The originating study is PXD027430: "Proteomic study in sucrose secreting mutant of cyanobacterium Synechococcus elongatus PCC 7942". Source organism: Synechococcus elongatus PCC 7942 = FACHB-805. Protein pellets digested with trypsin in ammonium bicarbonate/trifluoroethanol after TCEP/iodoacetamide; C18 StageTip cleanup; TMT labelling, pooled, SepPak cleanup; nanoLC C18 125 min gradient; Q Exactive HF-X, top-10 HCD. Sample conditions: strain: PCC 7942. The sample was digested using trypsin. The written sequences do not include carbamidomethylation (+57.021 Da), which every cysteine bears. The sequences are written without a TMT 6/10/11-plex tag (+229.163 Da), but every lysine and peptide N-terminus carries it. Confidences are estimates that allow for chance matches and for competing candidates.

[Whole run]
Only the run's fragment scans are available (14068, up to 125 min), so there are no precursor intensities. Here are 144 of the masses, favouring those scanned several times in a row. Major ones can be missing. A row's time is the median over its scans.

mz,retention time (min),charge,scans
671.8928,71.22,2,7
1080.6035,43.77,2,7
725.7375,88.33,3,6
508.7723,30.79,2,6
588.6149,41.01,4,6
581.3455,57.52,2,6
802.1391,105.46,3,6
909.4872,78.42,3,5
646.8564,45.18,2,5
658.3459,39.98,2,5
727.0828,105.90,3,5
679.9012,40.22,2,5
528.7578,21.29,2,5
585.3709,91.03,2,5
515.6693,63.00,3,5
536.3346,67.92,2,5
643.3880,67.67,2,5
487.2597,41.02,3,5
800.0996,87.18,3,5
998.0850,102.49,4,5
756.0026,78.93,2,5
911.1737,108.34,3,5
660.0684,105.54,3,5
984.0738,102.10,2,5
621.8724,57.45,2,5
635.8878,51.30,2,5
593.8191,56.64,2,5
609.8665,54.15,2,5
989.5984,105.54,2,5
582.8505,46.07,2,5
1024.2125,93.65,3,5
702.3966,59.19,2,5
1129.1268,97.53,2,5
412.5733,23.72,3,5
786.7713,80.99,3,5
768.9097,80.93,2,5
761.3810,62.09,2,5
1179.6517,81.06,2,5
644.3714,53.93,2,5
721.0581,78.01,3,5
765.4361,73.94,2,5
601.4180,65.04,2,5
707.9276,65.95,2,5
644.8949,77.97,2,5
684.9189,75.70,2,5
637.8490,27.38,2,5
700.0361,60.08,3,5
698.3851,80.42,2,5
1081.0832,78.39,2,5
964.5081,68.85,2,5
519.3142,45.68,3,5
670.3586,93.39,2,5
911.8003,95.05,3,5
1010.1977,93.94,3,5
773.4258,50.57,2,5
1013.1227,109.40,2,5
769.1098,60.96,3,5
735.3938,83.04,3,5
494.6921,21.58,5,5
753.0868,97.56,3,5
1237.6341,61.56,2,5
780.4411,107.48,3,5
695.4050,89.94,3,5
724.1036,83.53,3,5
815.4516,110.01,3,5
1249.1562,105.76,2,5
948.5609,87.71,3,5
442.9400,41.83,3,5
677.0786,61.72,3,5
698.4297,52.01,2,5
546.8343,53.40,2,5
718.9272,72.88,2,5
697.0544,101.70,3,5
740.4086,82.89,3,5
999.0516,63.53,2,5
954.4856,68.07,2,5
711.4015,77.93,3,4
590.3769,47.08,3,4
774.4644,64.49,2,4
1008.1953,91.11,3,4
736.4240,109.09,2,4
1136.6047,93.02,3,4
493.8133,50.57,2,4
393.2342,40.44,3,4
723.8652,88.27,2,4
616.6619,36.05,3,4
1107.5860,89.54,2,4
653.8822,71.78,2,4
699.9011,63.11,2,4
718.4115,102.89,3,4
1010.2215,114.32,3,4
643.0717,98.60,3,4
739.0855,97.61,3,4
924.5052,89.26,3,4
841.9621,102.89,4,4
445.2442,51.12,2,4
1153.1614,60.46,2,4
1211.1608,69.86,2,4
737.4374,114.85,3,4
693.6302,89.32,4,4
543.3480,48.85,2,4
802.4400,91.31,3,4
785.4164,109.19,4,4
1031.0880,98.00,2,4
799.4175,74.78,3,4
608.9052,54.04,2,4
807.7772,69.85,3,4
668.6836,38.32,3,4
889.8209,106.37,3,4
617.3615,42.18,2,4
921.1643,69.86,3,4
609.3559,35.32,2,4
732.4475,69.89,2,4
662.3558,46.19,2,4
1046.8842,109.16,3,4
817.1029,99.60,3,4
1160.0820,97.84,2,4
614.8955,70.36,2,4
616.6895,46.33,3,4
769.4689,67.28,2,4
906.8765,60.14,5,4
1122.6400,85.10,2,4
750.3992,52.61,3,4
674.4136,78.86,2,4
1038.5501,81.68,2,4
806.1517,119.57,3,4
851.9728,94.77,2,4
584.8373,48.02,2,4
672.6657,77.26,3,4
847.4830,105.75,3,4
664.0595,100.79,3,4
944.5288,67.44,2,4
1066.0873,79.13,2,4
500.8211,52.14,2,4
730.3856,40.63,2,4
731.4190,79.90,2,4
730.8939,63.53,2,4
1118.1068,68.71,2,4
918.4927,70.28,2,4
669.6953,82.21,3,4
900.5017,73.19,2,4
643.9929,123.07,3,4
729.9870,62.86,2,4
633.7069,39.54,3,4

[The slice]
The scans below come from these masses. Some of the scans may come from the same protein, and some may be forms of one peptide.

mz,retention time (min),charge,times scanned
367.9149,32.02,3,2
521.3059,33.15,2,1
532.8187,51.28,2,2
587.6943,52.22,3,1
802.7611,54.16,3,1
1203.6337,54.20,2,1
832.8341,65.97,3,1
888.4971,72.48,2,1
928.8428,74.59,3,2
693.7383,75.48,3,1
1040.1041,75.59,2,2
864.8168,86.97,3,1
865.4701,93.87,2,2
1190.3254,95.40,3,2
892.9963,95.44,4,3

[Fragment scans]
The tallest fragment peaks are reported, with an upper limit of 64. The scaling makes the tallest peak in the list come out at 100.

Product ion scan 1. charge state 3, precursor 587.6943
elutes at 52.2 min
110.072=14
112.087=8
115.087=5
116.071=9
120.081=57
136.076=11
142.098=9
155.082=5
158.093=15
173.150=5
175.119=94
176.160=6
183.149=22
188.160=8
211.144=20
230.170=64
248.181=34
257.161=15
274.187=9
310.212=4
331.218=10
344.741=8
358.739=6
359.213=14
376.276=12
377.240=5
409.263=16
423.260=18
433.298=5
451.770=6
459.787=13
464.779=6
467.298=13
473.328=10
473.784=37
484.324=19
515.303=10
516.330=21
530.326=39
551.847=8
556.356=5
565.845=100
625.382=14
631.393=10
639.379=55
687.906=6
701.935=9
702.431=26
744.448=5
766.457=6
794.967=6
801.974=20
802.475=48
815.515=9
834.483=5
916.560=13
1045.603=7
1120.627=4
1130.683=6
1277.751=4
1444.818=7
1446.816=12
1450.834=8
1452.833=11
First choice: EKETIAFPIVR 0.99
Annotated peaks: 175.119 = y1 | 274.187 = y2 | 484.324 = y4 | 631.393 = y5 | 702.431 = y6 | 815.515 = y7 | 916.560 = y8 | 1045.603 = y9 | 701.935 = y10^2 | 359.213 = b1 | 358.739 = b2^2 | 423.260 = b3^2 | 473.784 = b4^2 | 530.326 = b5^2 | 1130.683 = b6 | 565.845 = b6^2 | 1277.751 = b7 | 639.379 = b7^2 | 687.906 = b8^2 | 744.448 = b9^2 | 158.093 = y1-NH3 | 257.161 = y2-NH3 | 467.298 = y4-NH3 | 464.779 = b4-H2O^2 | 331.218 = a1 | 183.149 = internal PI-CO | 211.144 = internal PI | 310.212 = internal PIV | 112.087 = Imm-R-NH3 | 120.081 = Imm-F | 230.170 = tag ion

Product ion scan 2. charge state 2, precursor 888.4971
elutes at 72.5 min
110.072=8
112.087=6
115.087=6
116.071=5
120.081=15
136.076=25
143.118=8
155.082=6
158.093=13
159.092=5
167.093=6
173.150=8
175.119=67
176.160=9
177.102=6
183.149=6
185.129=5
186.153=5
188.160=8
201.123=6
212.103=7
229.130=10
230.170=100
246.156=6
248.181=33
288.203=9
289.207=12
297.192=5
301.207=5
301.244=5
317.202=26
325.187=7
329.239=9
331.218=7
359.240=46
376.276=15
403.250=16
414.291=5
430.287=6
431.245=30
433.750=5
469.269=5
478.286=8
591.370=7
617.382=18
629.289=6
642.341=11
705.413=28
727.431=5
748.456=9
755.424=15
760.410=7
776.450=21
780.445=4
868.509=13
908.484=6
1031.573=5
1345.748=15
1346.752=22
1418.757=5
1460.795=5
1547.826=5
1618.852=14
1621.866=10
First choice: SNPGGLLYASIDIAR 0.99
Annotated peaks: 175.119 = y1 | 246.156 = y2 | 359.240 = y3 | 908.484 = y8 | 1345.748 = y13 | 317.202 = b1 | 431.245 = b2 | 642.341 = b5 | 755.424 = b6 | 868.509 = b7 | 1031.573 = b8 | 158.093 = y1-NH3 | 229.130 = y2-NH3 | 289.207 = a1 | 403.250 = a2 | 727.431 = a6 | 212.103 = internal PGG | 325.187 = internal PGGL | 112.087 = Imm-R-NH3 | 136.076 = Imm-Y | 230.170 = tag ion | 1346.752 = y13+i

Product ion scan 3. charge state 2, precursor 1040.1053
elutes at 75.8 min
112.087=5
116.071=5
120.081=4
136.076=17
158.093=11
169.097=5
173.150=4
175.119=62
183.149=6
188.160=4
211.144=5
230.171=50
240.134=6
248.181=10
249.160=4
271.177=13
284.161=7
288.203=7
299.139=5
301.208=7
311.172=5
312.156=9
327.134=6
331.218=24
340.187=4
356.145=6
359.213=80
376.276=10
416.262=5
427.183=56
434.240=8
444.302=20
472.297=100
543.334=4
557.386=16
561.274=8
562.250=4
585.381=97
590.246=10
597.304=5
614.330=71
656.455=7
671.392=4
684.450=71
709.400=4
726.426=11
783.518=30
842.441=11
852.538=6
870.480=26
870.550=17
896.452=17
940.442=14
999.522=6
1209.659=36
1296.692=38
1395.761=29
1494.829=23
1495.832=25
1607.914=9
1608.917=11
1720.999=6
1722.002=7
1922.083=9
First choice: ELIVVSPIEGSPAAAAGIR 0.99
Annotated peaks: 175.119 = y1 | 288.203 = y2 | 416.262 = y4 | 726.426 = y8 | 870.480 = y10 | 999.522 = y11 | 1209.659 = y13 | 1296.692 = y14 | 1395.761 = y15 | 1494.829 = y16 | 1607.914 = y17 | 1720.999 = y18 | 359.213 = b1 | 472.297 = b2 | 585.381 = b3 | 684.450 = b4 | 783.518 = b5 | 870.550 = b6 | 158.093 = y1-NH3 | 271.177 = y2-NH3 | 709.400 = y8-NH3 | 852.538 = b6-H2O | 331.218 = a1 | 444.302 = a2 | 557.386 = a3 | 656.455 = a4 | 169.097 = internal PA | 183.149 = internal PI-CO | 211.144 = internal PI | 240.134 = internal PAA | 284.161 = internal VSP | 311.172 = internal PAAA | 340.187 = internal PIE | 112.087 = Imm-R-NH3 | 230.171 = tag ion | 1495.832 = y16+i | 1608.917 = y17+i | 1722.002 = y18+i

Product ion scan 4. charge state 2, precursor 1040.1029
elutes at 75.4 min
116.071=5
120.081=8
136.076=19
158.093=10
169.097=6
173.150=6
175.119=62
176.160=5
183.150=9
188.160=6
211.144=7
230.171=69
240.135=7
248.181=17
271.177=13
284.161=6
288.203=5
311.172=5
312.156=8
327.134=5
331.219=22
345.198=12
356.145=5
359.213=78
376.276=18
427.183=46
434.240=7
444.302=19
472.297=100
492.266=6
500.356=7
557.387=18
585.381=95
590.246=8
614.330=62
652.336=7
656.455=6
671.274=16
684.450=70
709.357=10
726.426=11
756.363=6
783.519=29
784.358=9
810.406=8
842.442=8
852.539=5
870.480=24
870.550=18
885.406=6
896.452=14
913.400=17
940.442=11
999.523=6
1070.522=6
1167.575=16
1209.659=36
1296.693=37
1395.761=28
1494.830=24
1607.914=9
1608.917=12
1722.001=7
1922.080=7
The same precursor as scan 3 and at about the same time. Recurring here: that scan's y8, y10, y11, y13, y14, y15, y16 and y17.
First choice: ELIVVSPIEGSPAAAAGIR 0.99
Annotated peaks: 175.119 = y1 | 288.203 = y2 | 726.426 = y8 | 870.480 = y10 | 999.523 = y11 | 1209.659 = y13 | 1296.693 = y14 | 1395.761 = y15 | 1494.830 = y16 | 1607.914 = y17 | 359.213 = b1 | 472.297 = b2 | 585.381 = b3 | 684.450 = b4 | 783.519 = b5 | 870.550 = b6 | 158.093 = y1-NH3 | 271.177 = y2-NH3 | 852.539 = b6-H2O | 331.219 = a1 | 444.302 = a2 | 557.387 = a3 | 656.455 = a4 | 169.097 = internal PA | 183.150 = internal PI-CO | 211.144 = internal PI | 240.135 = internal PAA | 284.161 = internal VSP | 311.172 = internal PAAA | 230.171 = tag ion | 1608.917 = y17+i

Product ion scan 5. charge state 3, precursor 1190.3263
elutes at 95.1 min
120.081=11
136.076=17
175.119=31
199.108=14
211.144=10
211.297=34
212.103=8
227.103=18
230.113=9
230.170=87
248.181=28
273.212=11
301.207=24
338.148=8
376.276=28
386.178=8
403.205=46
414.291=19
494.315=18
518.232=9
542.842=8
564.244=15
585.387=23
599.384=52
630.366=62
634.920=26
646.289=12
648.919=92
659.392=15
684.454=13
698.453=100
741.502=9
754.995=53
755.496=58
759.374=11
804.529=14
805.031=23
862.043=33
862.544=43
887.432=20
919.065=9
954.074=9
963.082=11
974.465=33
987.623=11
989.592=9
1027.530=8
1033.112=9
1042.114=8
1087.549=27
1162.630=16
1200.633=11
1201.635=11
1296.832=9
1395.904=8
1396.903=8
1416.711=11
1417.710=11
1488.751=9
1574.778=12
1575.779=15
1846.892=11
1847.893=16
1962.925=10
First choice: ALTDKPLVVLVDGGSASASEILSGALQDNNR 0.99
Annotated peaks: 175.119 = y1 | 403.205 = y3 | 518.232 = y4 | 646.289 = y5 | 759.374 = y6 | 887.432 = y8 | 974.465 = y9 | 1087.549 = y10 | 1200.633 = y11 | 1416.711 = y13 | 1574.778 = y15 | 1846.892 = y19 | 301.207 = b1 | 414.291 = b2 | 630.366 = b4 | 987.623 = b5 | 494.315 = b5^2 | 542.842 = b6^2 | 599.384 = b7^2 | 1296.832 = b8 | 648.919 = b8^2 | 1395.904 = b9 | 698.453 = b9^2 | 754.995 = b10^2 | 804.529 = b11^2 | 862.043 = b12^2 | 919.065 = b14^2 | 386.178 = y3-NH3 | 954.074 = b15-NH3^2 | 989.592 = b16-NH3^2 | 273.212 = a1 | 211.144 = internal PL | 212.103 = internal ASA-H2O | 230.113 = internal ASA | 230.170 = tag ion | 755.496 = b10^2+i | 805.031 = b11^2+i | 862.544 = b12^2+i | 1201.635 = y11+i | 1396.903 = b9+i | 1417.710 = y13+i | 1575.779 = y15+i | 1847.893 = y19+i

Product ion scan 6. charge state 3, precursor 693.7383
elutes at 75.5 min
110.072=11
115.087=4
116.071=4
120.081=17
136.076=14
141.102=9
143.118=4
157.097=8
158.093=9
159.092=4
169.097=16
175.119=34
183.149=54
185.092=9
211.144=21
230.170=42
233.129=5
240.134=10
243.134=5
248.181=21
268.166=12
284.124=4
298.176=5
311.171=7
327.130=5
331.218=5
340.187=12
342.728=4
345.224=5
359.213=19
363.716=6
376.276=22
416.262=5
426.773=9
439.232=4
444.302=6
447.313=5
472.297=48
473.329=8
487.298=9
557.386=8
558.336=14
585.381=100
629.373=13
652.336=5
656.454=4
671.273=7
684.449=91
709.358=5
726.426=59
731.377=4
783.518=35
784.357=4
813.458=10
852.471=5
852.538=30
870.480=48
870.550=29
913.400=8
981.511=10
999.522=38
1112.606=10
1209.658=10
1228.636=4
The same neutral mass as scan 4, in a different charge state and at about the same time. Shared peaks include scan 4's b4, b5, b6, y1, y8, y10, y11 and y13.
First choice: ELIVVSPIEGSPAAAAGIR 0.99
Annotated peaks: 175.119 = y1 | 345.224 = y3 | 416.262 = y4 | 487.298 = y5 | 558.336 = y6 | 629.373 = y7 | 726.426 = y8 | 363.716 = y8^2 | 813.458 = y9 | 870.480 = y10 | 999.522 = y11 | 1112.606 = y12 | 1209.658 = y13 | 359.213 = b1 | 472.297 = b2 | 585.381 = b3 | 684.449 = b4 | 783.518 = b5 | 870.550 = b6 | 158.093 = y1-NH3 | 852.471 = y10-H2O | 981.511 = y11-H2O | 852.538 = b6-H2O | 331.218 = a1 | 444.302 = a2 | 557.386 = a3 | 656.454 = a4 | 141.102 = internal PA-CO | 157.097 = internal SP-CO | 169.097 = internal PA | 183.149 = internal PI-CO | 185.092 = internal SP | 211.144 = internal PI | 240.134 = internal PAA | 243.134 = internal IE | 298.176 = internal SPI | 311.171 = internal PAAA | 340.187 = internal PIE | 439.232 = internal PAAAAG | 230.170 = tag ion

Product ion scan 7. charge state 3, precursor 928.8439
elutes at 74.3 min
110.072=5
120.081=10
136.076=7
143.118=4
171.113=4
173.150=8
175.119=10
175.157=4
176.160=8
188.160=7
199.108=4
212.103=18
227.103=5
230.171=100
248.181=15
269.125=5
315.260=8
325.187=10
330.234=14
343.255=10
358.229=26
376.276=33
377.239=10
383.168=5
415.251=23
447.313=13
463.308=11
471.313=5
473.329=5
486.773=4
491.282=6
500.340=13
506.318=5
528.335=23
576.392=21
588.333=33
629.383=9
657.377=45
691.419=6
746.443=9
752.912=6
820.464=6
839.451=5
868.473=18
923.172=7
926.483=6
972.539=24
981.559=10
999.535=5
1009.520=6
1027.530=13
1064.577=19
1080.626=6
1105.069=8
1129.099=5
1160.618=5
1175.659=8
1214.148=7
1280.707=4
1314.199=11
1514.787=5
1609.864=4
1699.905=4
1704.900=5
First choice: QGIEPNIVAELTDAQREDLSK 0.99
Annotated peaks: 376.276 = y1 | 463.308 = y2 | 576.392 = y3 | 691.419 = y4 | 820.464 = y5 | 1175.659 = y8 | 588.333 = y8^2 | 752.912 = y11^2 | 1704.900 = y13 | 1064.577 = y17^2 | 1129.099 = y18^2 | 1214.148 = y20^2 | 358.229 = b1 | 415.251 = b2 | 528.335 = b3 | 657.377 = b4 | 868.473 = b6 | 981.559 = b7 | 1080.626 = b8 | 1280.707 = b10 | 1609.864 = b13 | 1105.069 = b18^2 | 330.234 = a1 | 500.340 = a3 | 629.383 = a4 | 923.172 = precursor-NH3^3 | 143.118 = internal GI-CO | 171.113 = internal GI | 199.108 = internal EP-CO | 212.103 = internal PN | 227.103 = internal EP | 325.187 = internal PNI | 230.171 = tag ion

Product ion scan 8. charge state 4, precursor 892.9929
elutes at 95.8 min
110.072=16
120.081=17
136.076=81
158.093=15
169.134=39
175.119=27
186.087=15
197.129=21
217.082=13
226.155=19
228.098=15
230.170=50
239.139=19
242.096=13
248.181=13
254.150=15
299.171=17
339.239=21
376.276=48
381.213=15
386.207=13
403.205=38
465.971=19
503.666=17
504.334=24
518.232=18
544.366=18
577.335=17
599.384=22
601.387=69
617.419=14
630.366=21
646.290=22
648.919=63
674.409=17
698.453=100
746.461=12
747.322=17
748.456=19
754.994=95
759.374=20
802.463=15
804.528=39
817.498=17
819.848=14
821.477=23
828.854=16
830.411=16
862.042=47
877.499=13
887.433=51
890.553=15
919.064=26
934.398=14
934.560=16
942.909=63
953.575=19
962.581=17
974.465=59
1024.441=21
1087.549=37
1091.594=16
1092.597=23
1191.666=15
The same neutral mass as scan 5, in a different charge state. The peaks in common include scan 5's y1, y3, y4, y5, y6, y8, y9 and y10.
First choice: ALTDKPLVVLVDGGSASASEILSGALQDNNR 0.99
Annotated peaks: 175.119 = y1 | 403.205 = y3 | 518.232 = y4 | 646.290 = y5 | 759.374 = y6 | 830.411 = y7 | 887.433 = y8 | 974.465 = y9 | 1087.549 = y10 | 630.366 = b4 | 599.384 = b7^2 | 648.919 = b8^2 | 698.453 = b9^2 | 754.994 = b10^2 | 804.528 = b11^2 | 862.042 = b12^2 | 890.553 = b13^2 | 919.064 = b14^2 | 962.581 = b15^2 | 158.093 = y1-NH3 | 953.575 = b15-H2O^2 | 217.082 = internal TD | 230.170 = tag ion

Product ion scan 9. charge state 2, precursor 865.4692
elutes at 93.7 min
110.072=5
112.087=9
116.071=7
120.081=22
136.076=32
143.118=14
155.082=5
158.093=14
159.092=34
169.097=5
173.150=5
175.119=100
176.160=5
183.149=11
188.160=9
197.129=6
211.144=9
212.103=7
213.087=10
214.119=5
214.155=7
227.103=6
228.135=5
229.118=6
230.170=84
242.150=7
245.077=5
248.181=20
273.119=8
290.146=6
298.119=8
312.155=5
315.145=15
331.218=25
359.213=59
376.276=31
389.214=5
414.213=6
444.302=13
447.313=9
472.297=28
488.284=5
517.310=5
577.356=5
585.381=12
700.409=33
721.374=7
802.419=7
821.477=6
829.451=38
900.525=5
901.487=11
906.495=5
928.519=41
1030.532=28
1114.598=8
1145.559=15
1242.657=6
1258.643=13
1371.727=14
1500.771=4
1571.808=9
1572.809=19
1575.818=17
First choice: EIIDEVWQVVDR 0.99
Annotated peaks: 175.119 = y1 | 290.146 = y2 | 389.214 = y3 | 488.284 = y4 | 802.419 = y6 | 901.487 = y7 | 1030.532 = y8 | 1145.559 = y9 | 1258.643 = y10 | 1371.727 = y11 | 359.213 = b1 | 472.297 = b2 | 585.381 = b3 | 700.409 = b4 | 829.451 = b5 | 928.519 = b6 | 1114.598 = b7 | 1242.657 = b8 | 158.093 = y1-NH3 | 273.119 = y2-NH3 | 331.218 = a1 | 444.302 = a2 | 900.525 = a6 | 228.135 = internal QV | 229.118 = internal ID | 245.077 = internal DE | 315.145 = internal WQ | 414.213 = internal VWQ | 112.087 = Imm-R-NH3 | 159.092 = Imm-W | 230.170 = tag ion

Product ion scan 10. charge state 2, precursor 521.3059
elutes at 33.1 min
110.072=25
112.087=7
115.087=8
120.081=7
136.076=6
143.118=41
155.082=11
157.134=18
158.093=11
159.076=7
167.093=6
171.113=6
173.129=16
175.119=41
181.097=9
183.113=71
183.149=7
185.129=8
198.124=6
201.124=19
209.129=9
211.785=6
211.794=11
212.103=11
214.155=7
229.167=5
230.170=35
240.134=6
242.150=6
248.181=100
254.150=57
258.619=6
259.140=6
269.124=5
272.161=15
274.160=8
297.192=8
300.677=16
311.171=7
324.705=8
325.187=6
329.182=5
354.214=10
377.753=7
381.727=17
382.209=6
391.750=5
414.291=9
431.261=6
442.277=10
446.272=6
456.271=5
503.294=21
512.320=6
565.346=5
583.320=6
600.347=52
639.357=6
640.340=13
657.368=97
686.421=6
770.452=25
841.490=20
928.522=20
First choice: no reliable match

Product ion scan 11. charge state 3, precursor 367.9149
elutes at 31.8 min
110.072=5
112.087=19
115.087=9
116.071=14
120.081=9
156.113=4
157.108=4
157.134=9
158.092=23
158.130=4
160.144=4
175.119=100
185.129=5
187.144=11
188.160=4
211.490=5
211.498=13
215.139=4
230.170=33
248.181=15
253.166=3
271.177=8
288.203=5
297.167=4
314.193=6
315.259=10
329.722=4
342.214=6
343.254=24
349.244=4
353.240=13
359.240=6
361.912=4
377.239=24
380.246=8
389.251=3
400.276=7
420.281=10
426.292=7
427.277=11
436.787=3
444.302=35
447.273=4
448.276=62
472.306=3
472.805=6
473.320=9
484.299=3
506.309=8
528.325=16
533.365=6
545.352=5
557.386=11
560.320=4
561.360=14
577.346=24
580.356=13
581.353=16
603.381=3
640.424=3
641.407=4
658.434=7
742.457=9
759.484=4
First choice: ITLTIRR 0.99
Annotated peaks: 175.119 = y1 | 545.352 = y4 | 329.722 = y5^2 | 759.484 = y6 | 380.246 = y6^2 | 343.254 = b1 | 444.302 = b2 | 557.386 = b3 | 658.434 = b4 | 157.108 = y1-H2O | 158.092 = y1-NH3 | 314.193 = y2-NH3 | 427.277 = y3-NH3 | 528.325 = y4-NH3 | 641.407 = y5-NH3 | 742.457 = y6-NH3 | 426.292 = b2-H2O | 640.424 = b4-H2O | 315.259 = a1 | 361.912 = precursor-H2O^3 | 112.087 = Imm-R-NH3 | 230.170 = tag ion

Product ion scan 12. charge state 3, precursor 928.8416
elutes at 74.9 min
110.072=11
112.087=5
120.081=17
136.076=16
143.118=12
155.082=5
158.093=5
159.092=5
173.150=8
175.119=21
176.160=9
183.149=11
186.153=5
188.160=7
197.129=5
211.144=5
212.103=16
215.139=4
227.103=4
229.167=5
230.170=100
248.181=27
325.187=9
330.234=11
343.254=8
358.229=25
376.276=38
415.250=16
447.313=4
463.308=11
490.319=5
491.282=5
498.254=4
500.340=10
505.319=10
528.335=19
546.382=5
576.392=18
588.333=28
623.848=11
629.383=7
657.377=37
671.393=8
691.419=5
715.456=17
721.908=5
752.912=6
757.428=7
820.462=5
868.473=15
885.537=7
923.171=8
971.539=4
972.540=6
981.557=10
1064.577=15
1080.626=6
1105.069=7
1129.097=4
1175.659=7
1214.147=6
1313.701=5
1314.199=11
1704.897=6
The same precursor as scan 7. The peaks in common include that scan's y5, y8, y8^2, y11^2, y13, y17^2, y18^2 and y20^2.
First choice: QGIEPNIVAELTDAQREDLSK 0.99
Annotated peaks: 376.276 = y1 | 463.308 = y2 | 576.392 = y3 | 691.419 = y4 | 820.462 = y5 | 1175.659 = y8 | 588.333 = y8^2 | 752.912 = y11^2 | 1704.897 = y13 | 1064.577 = y17^2 | 1129.097 = y18^2 | 1214.147 = y20^2 | 358.229 = b1 | 415.250 = b2 | 528.335 = b3 | 657.377 = b4 | 868.473 = b6 | 981.557 = b7 | 1080.626 = b8 | 1105.069 = b18^2 | 330.234 = a1 | 500.340 = a3 | 629.383 = a4 | 923.171 = precursor-NH3^3 | 197.129 = internal LT-H2O | 212.103 = internal PN | 215.139 = internal LT | 227.103 = internal EP | 325.187 = internal PNI | 112.087 = Imm-R-NH3 | 230.170 = tag ion

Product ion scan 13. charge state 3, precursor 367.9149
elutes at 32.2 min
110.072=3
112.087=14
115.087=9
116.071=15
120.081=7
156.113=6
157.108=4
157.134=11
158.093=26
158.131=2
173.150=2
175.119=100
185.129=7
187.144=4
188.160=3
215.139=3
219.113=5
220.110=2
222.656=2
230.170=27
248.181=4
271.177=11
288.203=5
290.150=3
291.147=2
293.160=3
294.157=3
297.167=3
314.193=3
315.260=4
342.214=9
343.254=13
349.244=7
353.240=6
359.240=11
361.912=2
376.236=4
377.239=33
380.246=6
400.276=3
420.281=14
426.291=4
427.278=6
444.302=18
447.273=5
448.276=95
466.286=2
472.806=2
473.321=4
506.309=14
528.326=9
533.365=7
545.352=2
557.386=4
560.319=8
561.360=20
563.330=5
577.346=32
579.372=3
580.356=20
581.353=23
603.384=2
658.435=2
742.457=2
The same precursor as scan 11 and at about the same time. Recurring here: that scan's b1, b2, b3, b4, y1, y4 and y6^2.
First choice: ITLTIRR 0.99
Annotated peaks: 175.119 = y1 | 222.656 = y3^2 | 545.352 = y4 | 380.246 = y6^2 | 343.254 = b1 | 444.302 = b2 | 557.386 = b3 | 658.435 = b4 | 157.108 = y1-H2O | 158.093 = y1-NH3 | 314.193 = y2-NH3 | 427.278 = y3-NH3 | 528.326 = y4-NH3 | 742.457 = y6-NH3 | 426.291 = b2-H2O | 315.260 = a1 | 361.912 = precursor-H2O^3 | 112.087 = Imm-R-NH3 | 230.170 = tag ion

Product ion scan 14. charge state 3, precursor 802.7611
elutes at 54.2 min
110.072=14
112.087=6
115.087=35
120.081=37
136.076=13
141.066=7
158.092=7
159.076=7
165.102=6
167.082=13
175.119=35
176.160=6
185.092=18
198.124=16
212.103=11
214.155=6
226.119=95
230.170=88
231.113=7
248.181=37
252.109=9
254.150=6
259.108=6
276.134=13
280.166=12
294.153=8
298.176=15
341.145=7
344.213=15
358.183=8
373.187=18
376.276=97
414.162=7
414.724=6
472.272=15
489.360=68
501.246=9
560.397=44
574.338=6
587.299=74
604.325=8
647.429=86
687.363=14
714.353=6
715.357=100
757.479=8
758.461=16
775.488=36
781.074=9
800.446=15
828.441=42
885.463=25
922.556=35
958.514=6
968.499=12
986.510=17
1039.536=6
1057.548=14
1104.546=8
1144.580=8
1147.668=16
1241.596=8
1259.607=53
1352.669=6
First choice: NQDQIGTASDPQFQSALK 0.99
Annotated peaks: 376.276 = y1 | 489.360 = y2 | 560.397 = y3 | 647.429 = y4 | 775.488 = y5 | 922.556 = y6 | 1147.668 = y8 | 574.338 = y8^2 | 344.213 = b1 | 472.272 = b2 | 587.299 = b3 | 715.357 = b4 | 828.441 = b5 | 885.463 = b6 | 986.510 = b7 | 1057.548 = b8 | 1144.580 = b9 | 1259.607 = b10 | 757.479 = y5-H2O | 758.461 = y5-NH3 | 968.499 = b7-H2O | 1039.536 = b8-H2O | 1241.596 = b10-H2O | 687.363 = a4 | 800.446 = a5 | 958.514 = a7 | 141.066 = internal GT-H2O | 159.076 = internal GT | 198.124 = internal PQ-CO | 226.119 = internal PQ | 276.134 = internal QF | 341.145 = internal DPQ | 373.187 = internal PQF | 501.246 = internal PQFQ | 120.081 = Imm-F | 230.170 = tag ion

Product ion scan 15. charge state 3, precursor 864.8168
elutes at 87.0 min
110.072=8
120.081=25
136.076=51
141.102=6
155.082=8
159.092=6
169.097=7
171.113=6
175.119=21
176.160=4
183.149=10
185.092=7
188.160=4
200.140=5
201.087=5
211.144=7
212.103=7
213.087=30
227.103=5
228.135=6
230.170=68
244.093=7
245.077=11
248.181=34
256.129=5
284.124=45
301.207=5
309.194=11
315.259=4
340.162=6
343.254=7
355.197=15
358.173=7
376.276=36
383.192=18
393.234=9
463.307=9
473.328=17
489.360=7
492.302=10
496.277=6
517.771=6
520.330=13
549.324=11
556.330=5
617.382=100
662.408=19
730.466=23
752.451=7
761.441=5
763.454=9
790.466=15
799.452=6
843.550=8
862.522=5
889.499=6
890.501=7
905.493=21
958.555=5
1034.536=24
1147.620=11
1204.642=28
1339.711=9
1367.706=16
First choice: YVGLQDELGYPDAVILPGSK 0.99
Annotated peaks: 376.276 = y1 | 463.307 = y2 | 520.330 = y3 | 617.382 = y4 | 309.194 = y4^2 | 730.466 = y5 | 843.550 = y6 | 393.234 = b1 | 492.302 = b2 | 549.324 = b3 | 662.408 = b4 | 790.466 = b5 | 905.493 = b6 | 1034.536 = b7 | 1147.620 = b8 | 1204.642 = b9 | 1367.706 = b10 | 556.330 = y9-NH3^2 | 1339.711 = a10 | 155.082 = internal PG | 171.113 = internal GL | 183.149 = internal LP-CO | 185.092 = internal PD-CO | 211.144 = internal LP | 213.087 = internal PD | 244.093 = internal QD | 245.077 = internal DE | 284.124 = internal PDA | 355.197 = internal LPGS | 383.192 = internal PDAV | 496.277 = internal PDAVI | 136.076 = Imm-Y | 230.170 = tag ion

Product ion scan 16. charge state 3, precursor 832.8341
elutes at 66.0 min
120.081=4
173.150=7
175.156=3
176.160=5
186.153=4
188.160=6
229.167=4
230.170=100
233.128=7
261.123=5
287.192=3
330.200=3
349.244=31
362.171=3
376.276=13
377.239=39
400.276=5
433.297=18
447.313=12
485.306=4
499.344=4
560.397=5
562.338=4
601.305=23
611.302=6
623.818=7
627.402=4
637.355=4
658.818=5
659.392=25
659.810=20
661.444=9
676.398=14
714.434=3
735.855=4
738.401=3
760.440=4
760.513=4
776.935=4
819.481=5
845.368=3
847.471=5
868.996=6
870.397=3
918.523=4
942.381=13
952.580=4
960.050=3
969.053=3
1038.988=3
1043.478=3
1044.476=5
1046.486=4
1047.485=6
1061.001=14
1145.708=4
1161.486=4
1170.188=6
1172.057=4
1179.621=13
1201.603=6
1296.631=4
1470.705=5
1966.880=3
First choice: GLVQSVRPLGDGSGLAVTIAK 0.99
Annotated peaks: 376.276 = y1 | 447.313 = y2 | 560.397 = y3 | 661.444 = y4 | 760.513 = y5 | 1145.708 = y10 | 287.192 = b1 | 400.276 = b2 | 499.344 = b3 | 627.402 = b4 | 714.434 = b5 | 485.306 = b7^2 | 676.398 = b11^2 | 776.935 = b14^2 | 868.996 = b16^2 | 918.523 = b17^2 | 969.053 = b18^2 | 952.580 = b7-NH3 | 960.050 = b18-H2O^2 | 230.170 = tag ion

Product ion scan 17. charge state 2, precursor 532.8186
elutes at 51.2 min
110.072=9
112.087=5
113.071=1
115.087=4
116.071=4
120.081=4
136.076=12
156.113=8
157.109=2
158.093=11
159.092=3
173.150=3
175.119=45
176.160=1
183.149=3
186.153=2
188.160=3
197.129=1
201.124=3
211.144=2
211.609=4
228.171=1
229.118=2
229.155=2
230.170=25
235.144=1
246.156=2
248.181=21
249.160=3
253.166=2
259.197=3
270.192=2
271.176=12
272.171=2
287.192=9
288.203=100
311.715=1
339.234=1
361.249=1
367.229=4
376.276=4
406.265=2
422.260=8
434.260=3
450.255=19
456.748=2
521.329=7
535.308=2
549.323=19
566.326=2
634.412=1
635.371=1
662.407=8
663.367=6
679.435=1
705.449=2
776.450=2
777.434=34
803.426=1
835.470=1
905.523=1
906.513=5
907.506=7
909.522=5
First choice: GYVLDLR 0.99
Annotated peaks: 175.119 = y1 | 288.203 = y2 | 287.192 = b1 | 450.255 = b2 | 549.323 = b3 | 662.407 = b4 | 777.434 = b5 | 157.109 = y1-H2O | 158.093 = y1-NH3 | 270.192 = y2-H2O | 271.176 = y2-NH3 | 259.197 = a1 | 422.260 = a2 | 521.329 = a3 | 634.412 = a4 | 201.124 = internal LD-CO | 229.118 = internal LD | 112.087 = Imm-R-NH3 | 136.076 = Imm-Y | 230.170 = tag ion

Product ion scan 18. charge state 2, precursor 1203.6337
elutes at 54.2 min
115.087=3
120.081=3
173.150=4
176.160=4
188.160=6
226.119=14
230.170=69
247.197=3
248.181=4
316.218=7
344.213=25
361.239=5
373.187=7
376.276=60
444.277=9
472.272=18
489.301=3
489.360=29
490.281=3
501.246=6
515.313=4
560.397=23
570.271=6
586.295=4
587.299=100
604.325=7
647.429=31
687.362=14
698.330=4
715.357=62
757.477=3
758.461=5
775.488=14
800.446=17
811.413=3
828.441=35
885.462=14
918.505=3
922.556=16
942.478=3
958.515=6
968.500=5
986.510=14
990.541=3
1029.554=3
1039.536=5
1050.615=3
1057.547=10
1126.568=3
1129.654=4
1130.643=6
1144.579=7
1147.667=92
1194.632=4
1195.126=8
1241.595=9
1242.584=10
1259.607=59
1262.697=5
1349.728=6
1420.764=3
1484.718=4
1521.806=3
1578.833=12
The same neutral mass as scan 14, in a different charge state and at about the same time. The peaks in common include that scan's b10, y1, y2, y3, y4, y5, y6 and y8.
First choice: NQDQIGTASDPQFQSALK 0.99
Annotated peaks: 376.276 = y1 | 489.360 = y2 | 560.397 = y3 | 647.429 = y4 | 775.488 = y5 | 922.556 = y6 | 1050.615 = y7 | 1147.667 = y8 | 1262.697 = y9 | 1349.728 = y10 | 1420.764 = y11 | 1521.806 = y12 | 1578.833 = y13 | 344.213 = b1 | 472.272 = b2 | 587.299 = b3 | 715.357 = b4 | 828.441 = b5 | 885.462 = b6 | 986.510 = b7 | 1057.547 = b8 | 1144.579 = b9 | 1259.607 = b10 | 1484.718 = b12 | 757.477 = y5-H2O | 758.461 = y5-NH3 | 1129.654 = y8-H2O | 1130.643 = y8-NH3 | 570.271 = b3-NH3 | 698.330 = b4-NH3 | 811.413 = b5-NH3 | 968.500 = b7-H2O | 1039.536 = b8-H2O | 1126.568 = b9-H2O | 1241.595 = b10-H2O | 1242.584 = b10-NH3 | 316.218 = a1 | 444.277 = a2 | 687.362 = a4 | 800.446 = a5 | 958.515 = a7 | 1029.554 = a8 | 1194.632 = precursor-H2O^2 | 1195.126 = precursor-NH3^2 | 226.119 = internal PQ | 373.187 = internal PQF | 501.246 = internal PQFQ | 120.081 = Imm-F | 230.170 = tag ion

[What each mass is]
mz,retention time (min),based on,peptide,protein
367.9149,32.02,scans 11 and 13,ITLTIRR,Carboxyl-terminal-processing protease (Q31QC5)
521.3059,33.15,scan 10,unassigned,-
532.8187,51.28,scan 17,GYVLDLR,Carboxyl-terminal-processing protease (Q31QC5)
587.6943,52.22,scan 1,EKETIAFPIVR,Carboxyl-terminal-processing protease (Q31QC5)
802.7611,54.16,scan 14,NQDQIGTASDPQFQSALK,Carboxyl-terminal-processing protease (Q31QC5)
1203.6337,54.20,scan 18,NQDQIGTASDPQFQSALK,Carboxyl-terminal-processing protease (Q31QC5)
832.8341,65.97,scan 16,GLVQSVRPLGDGSGLAVTIAK,Carboxyl-terminal-processing protease (Q31QC5)
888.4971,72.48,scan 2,SNPGGLLYASIDIAR,Carboxyl-terminal-processing protease (Q31QC5)
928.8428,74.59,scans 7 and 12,QGIEPNIVAELTDAQREDLSK,Carboxyl-terminal-processing protease (Q31QC5)
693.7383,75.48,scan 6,ELIVVSPIEGSPAAAAGIR,Carboxyl-terminal-processing protease (Q31QC5)
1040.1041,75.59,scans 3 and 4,ELIVVSPIEGSPAAAAGIR,Carboxyl-terminal-processing protease (Q31QC5)
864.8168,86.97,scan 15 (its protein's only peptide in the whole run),YVGLQDELGYPDAVILPGSK,cobQ (rests on one peptide)
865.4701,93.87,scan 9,EIIDEVWQVVDR,Carboxyl-terminal-processing protease (Q31QC5)
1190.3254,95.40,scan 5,ALTDKPLVVLVDGGSASASEILSGALQDNNR,Carboxyl-terminal-processing protease (Q31QC5)
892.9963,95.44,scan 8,ALTDKPLVVLVDGGSASASEILSGALQDNNR,Carboxyl-terminal-processing protease (Q31QC5)

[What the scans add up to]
- Scans 1, 2, 3, 4, 5, 6, 7, 8, 9, 11, 12, 13, 14, 16, 17 and 18: 10 peptides of Carboxyl-terminal-processing protease (Synpcc7942_0712, Q31QC5). These scans cover residues 42-53, 135-153, 186-203, 253-274, 301-331, 343-363 and 375-413 of its 425 residues.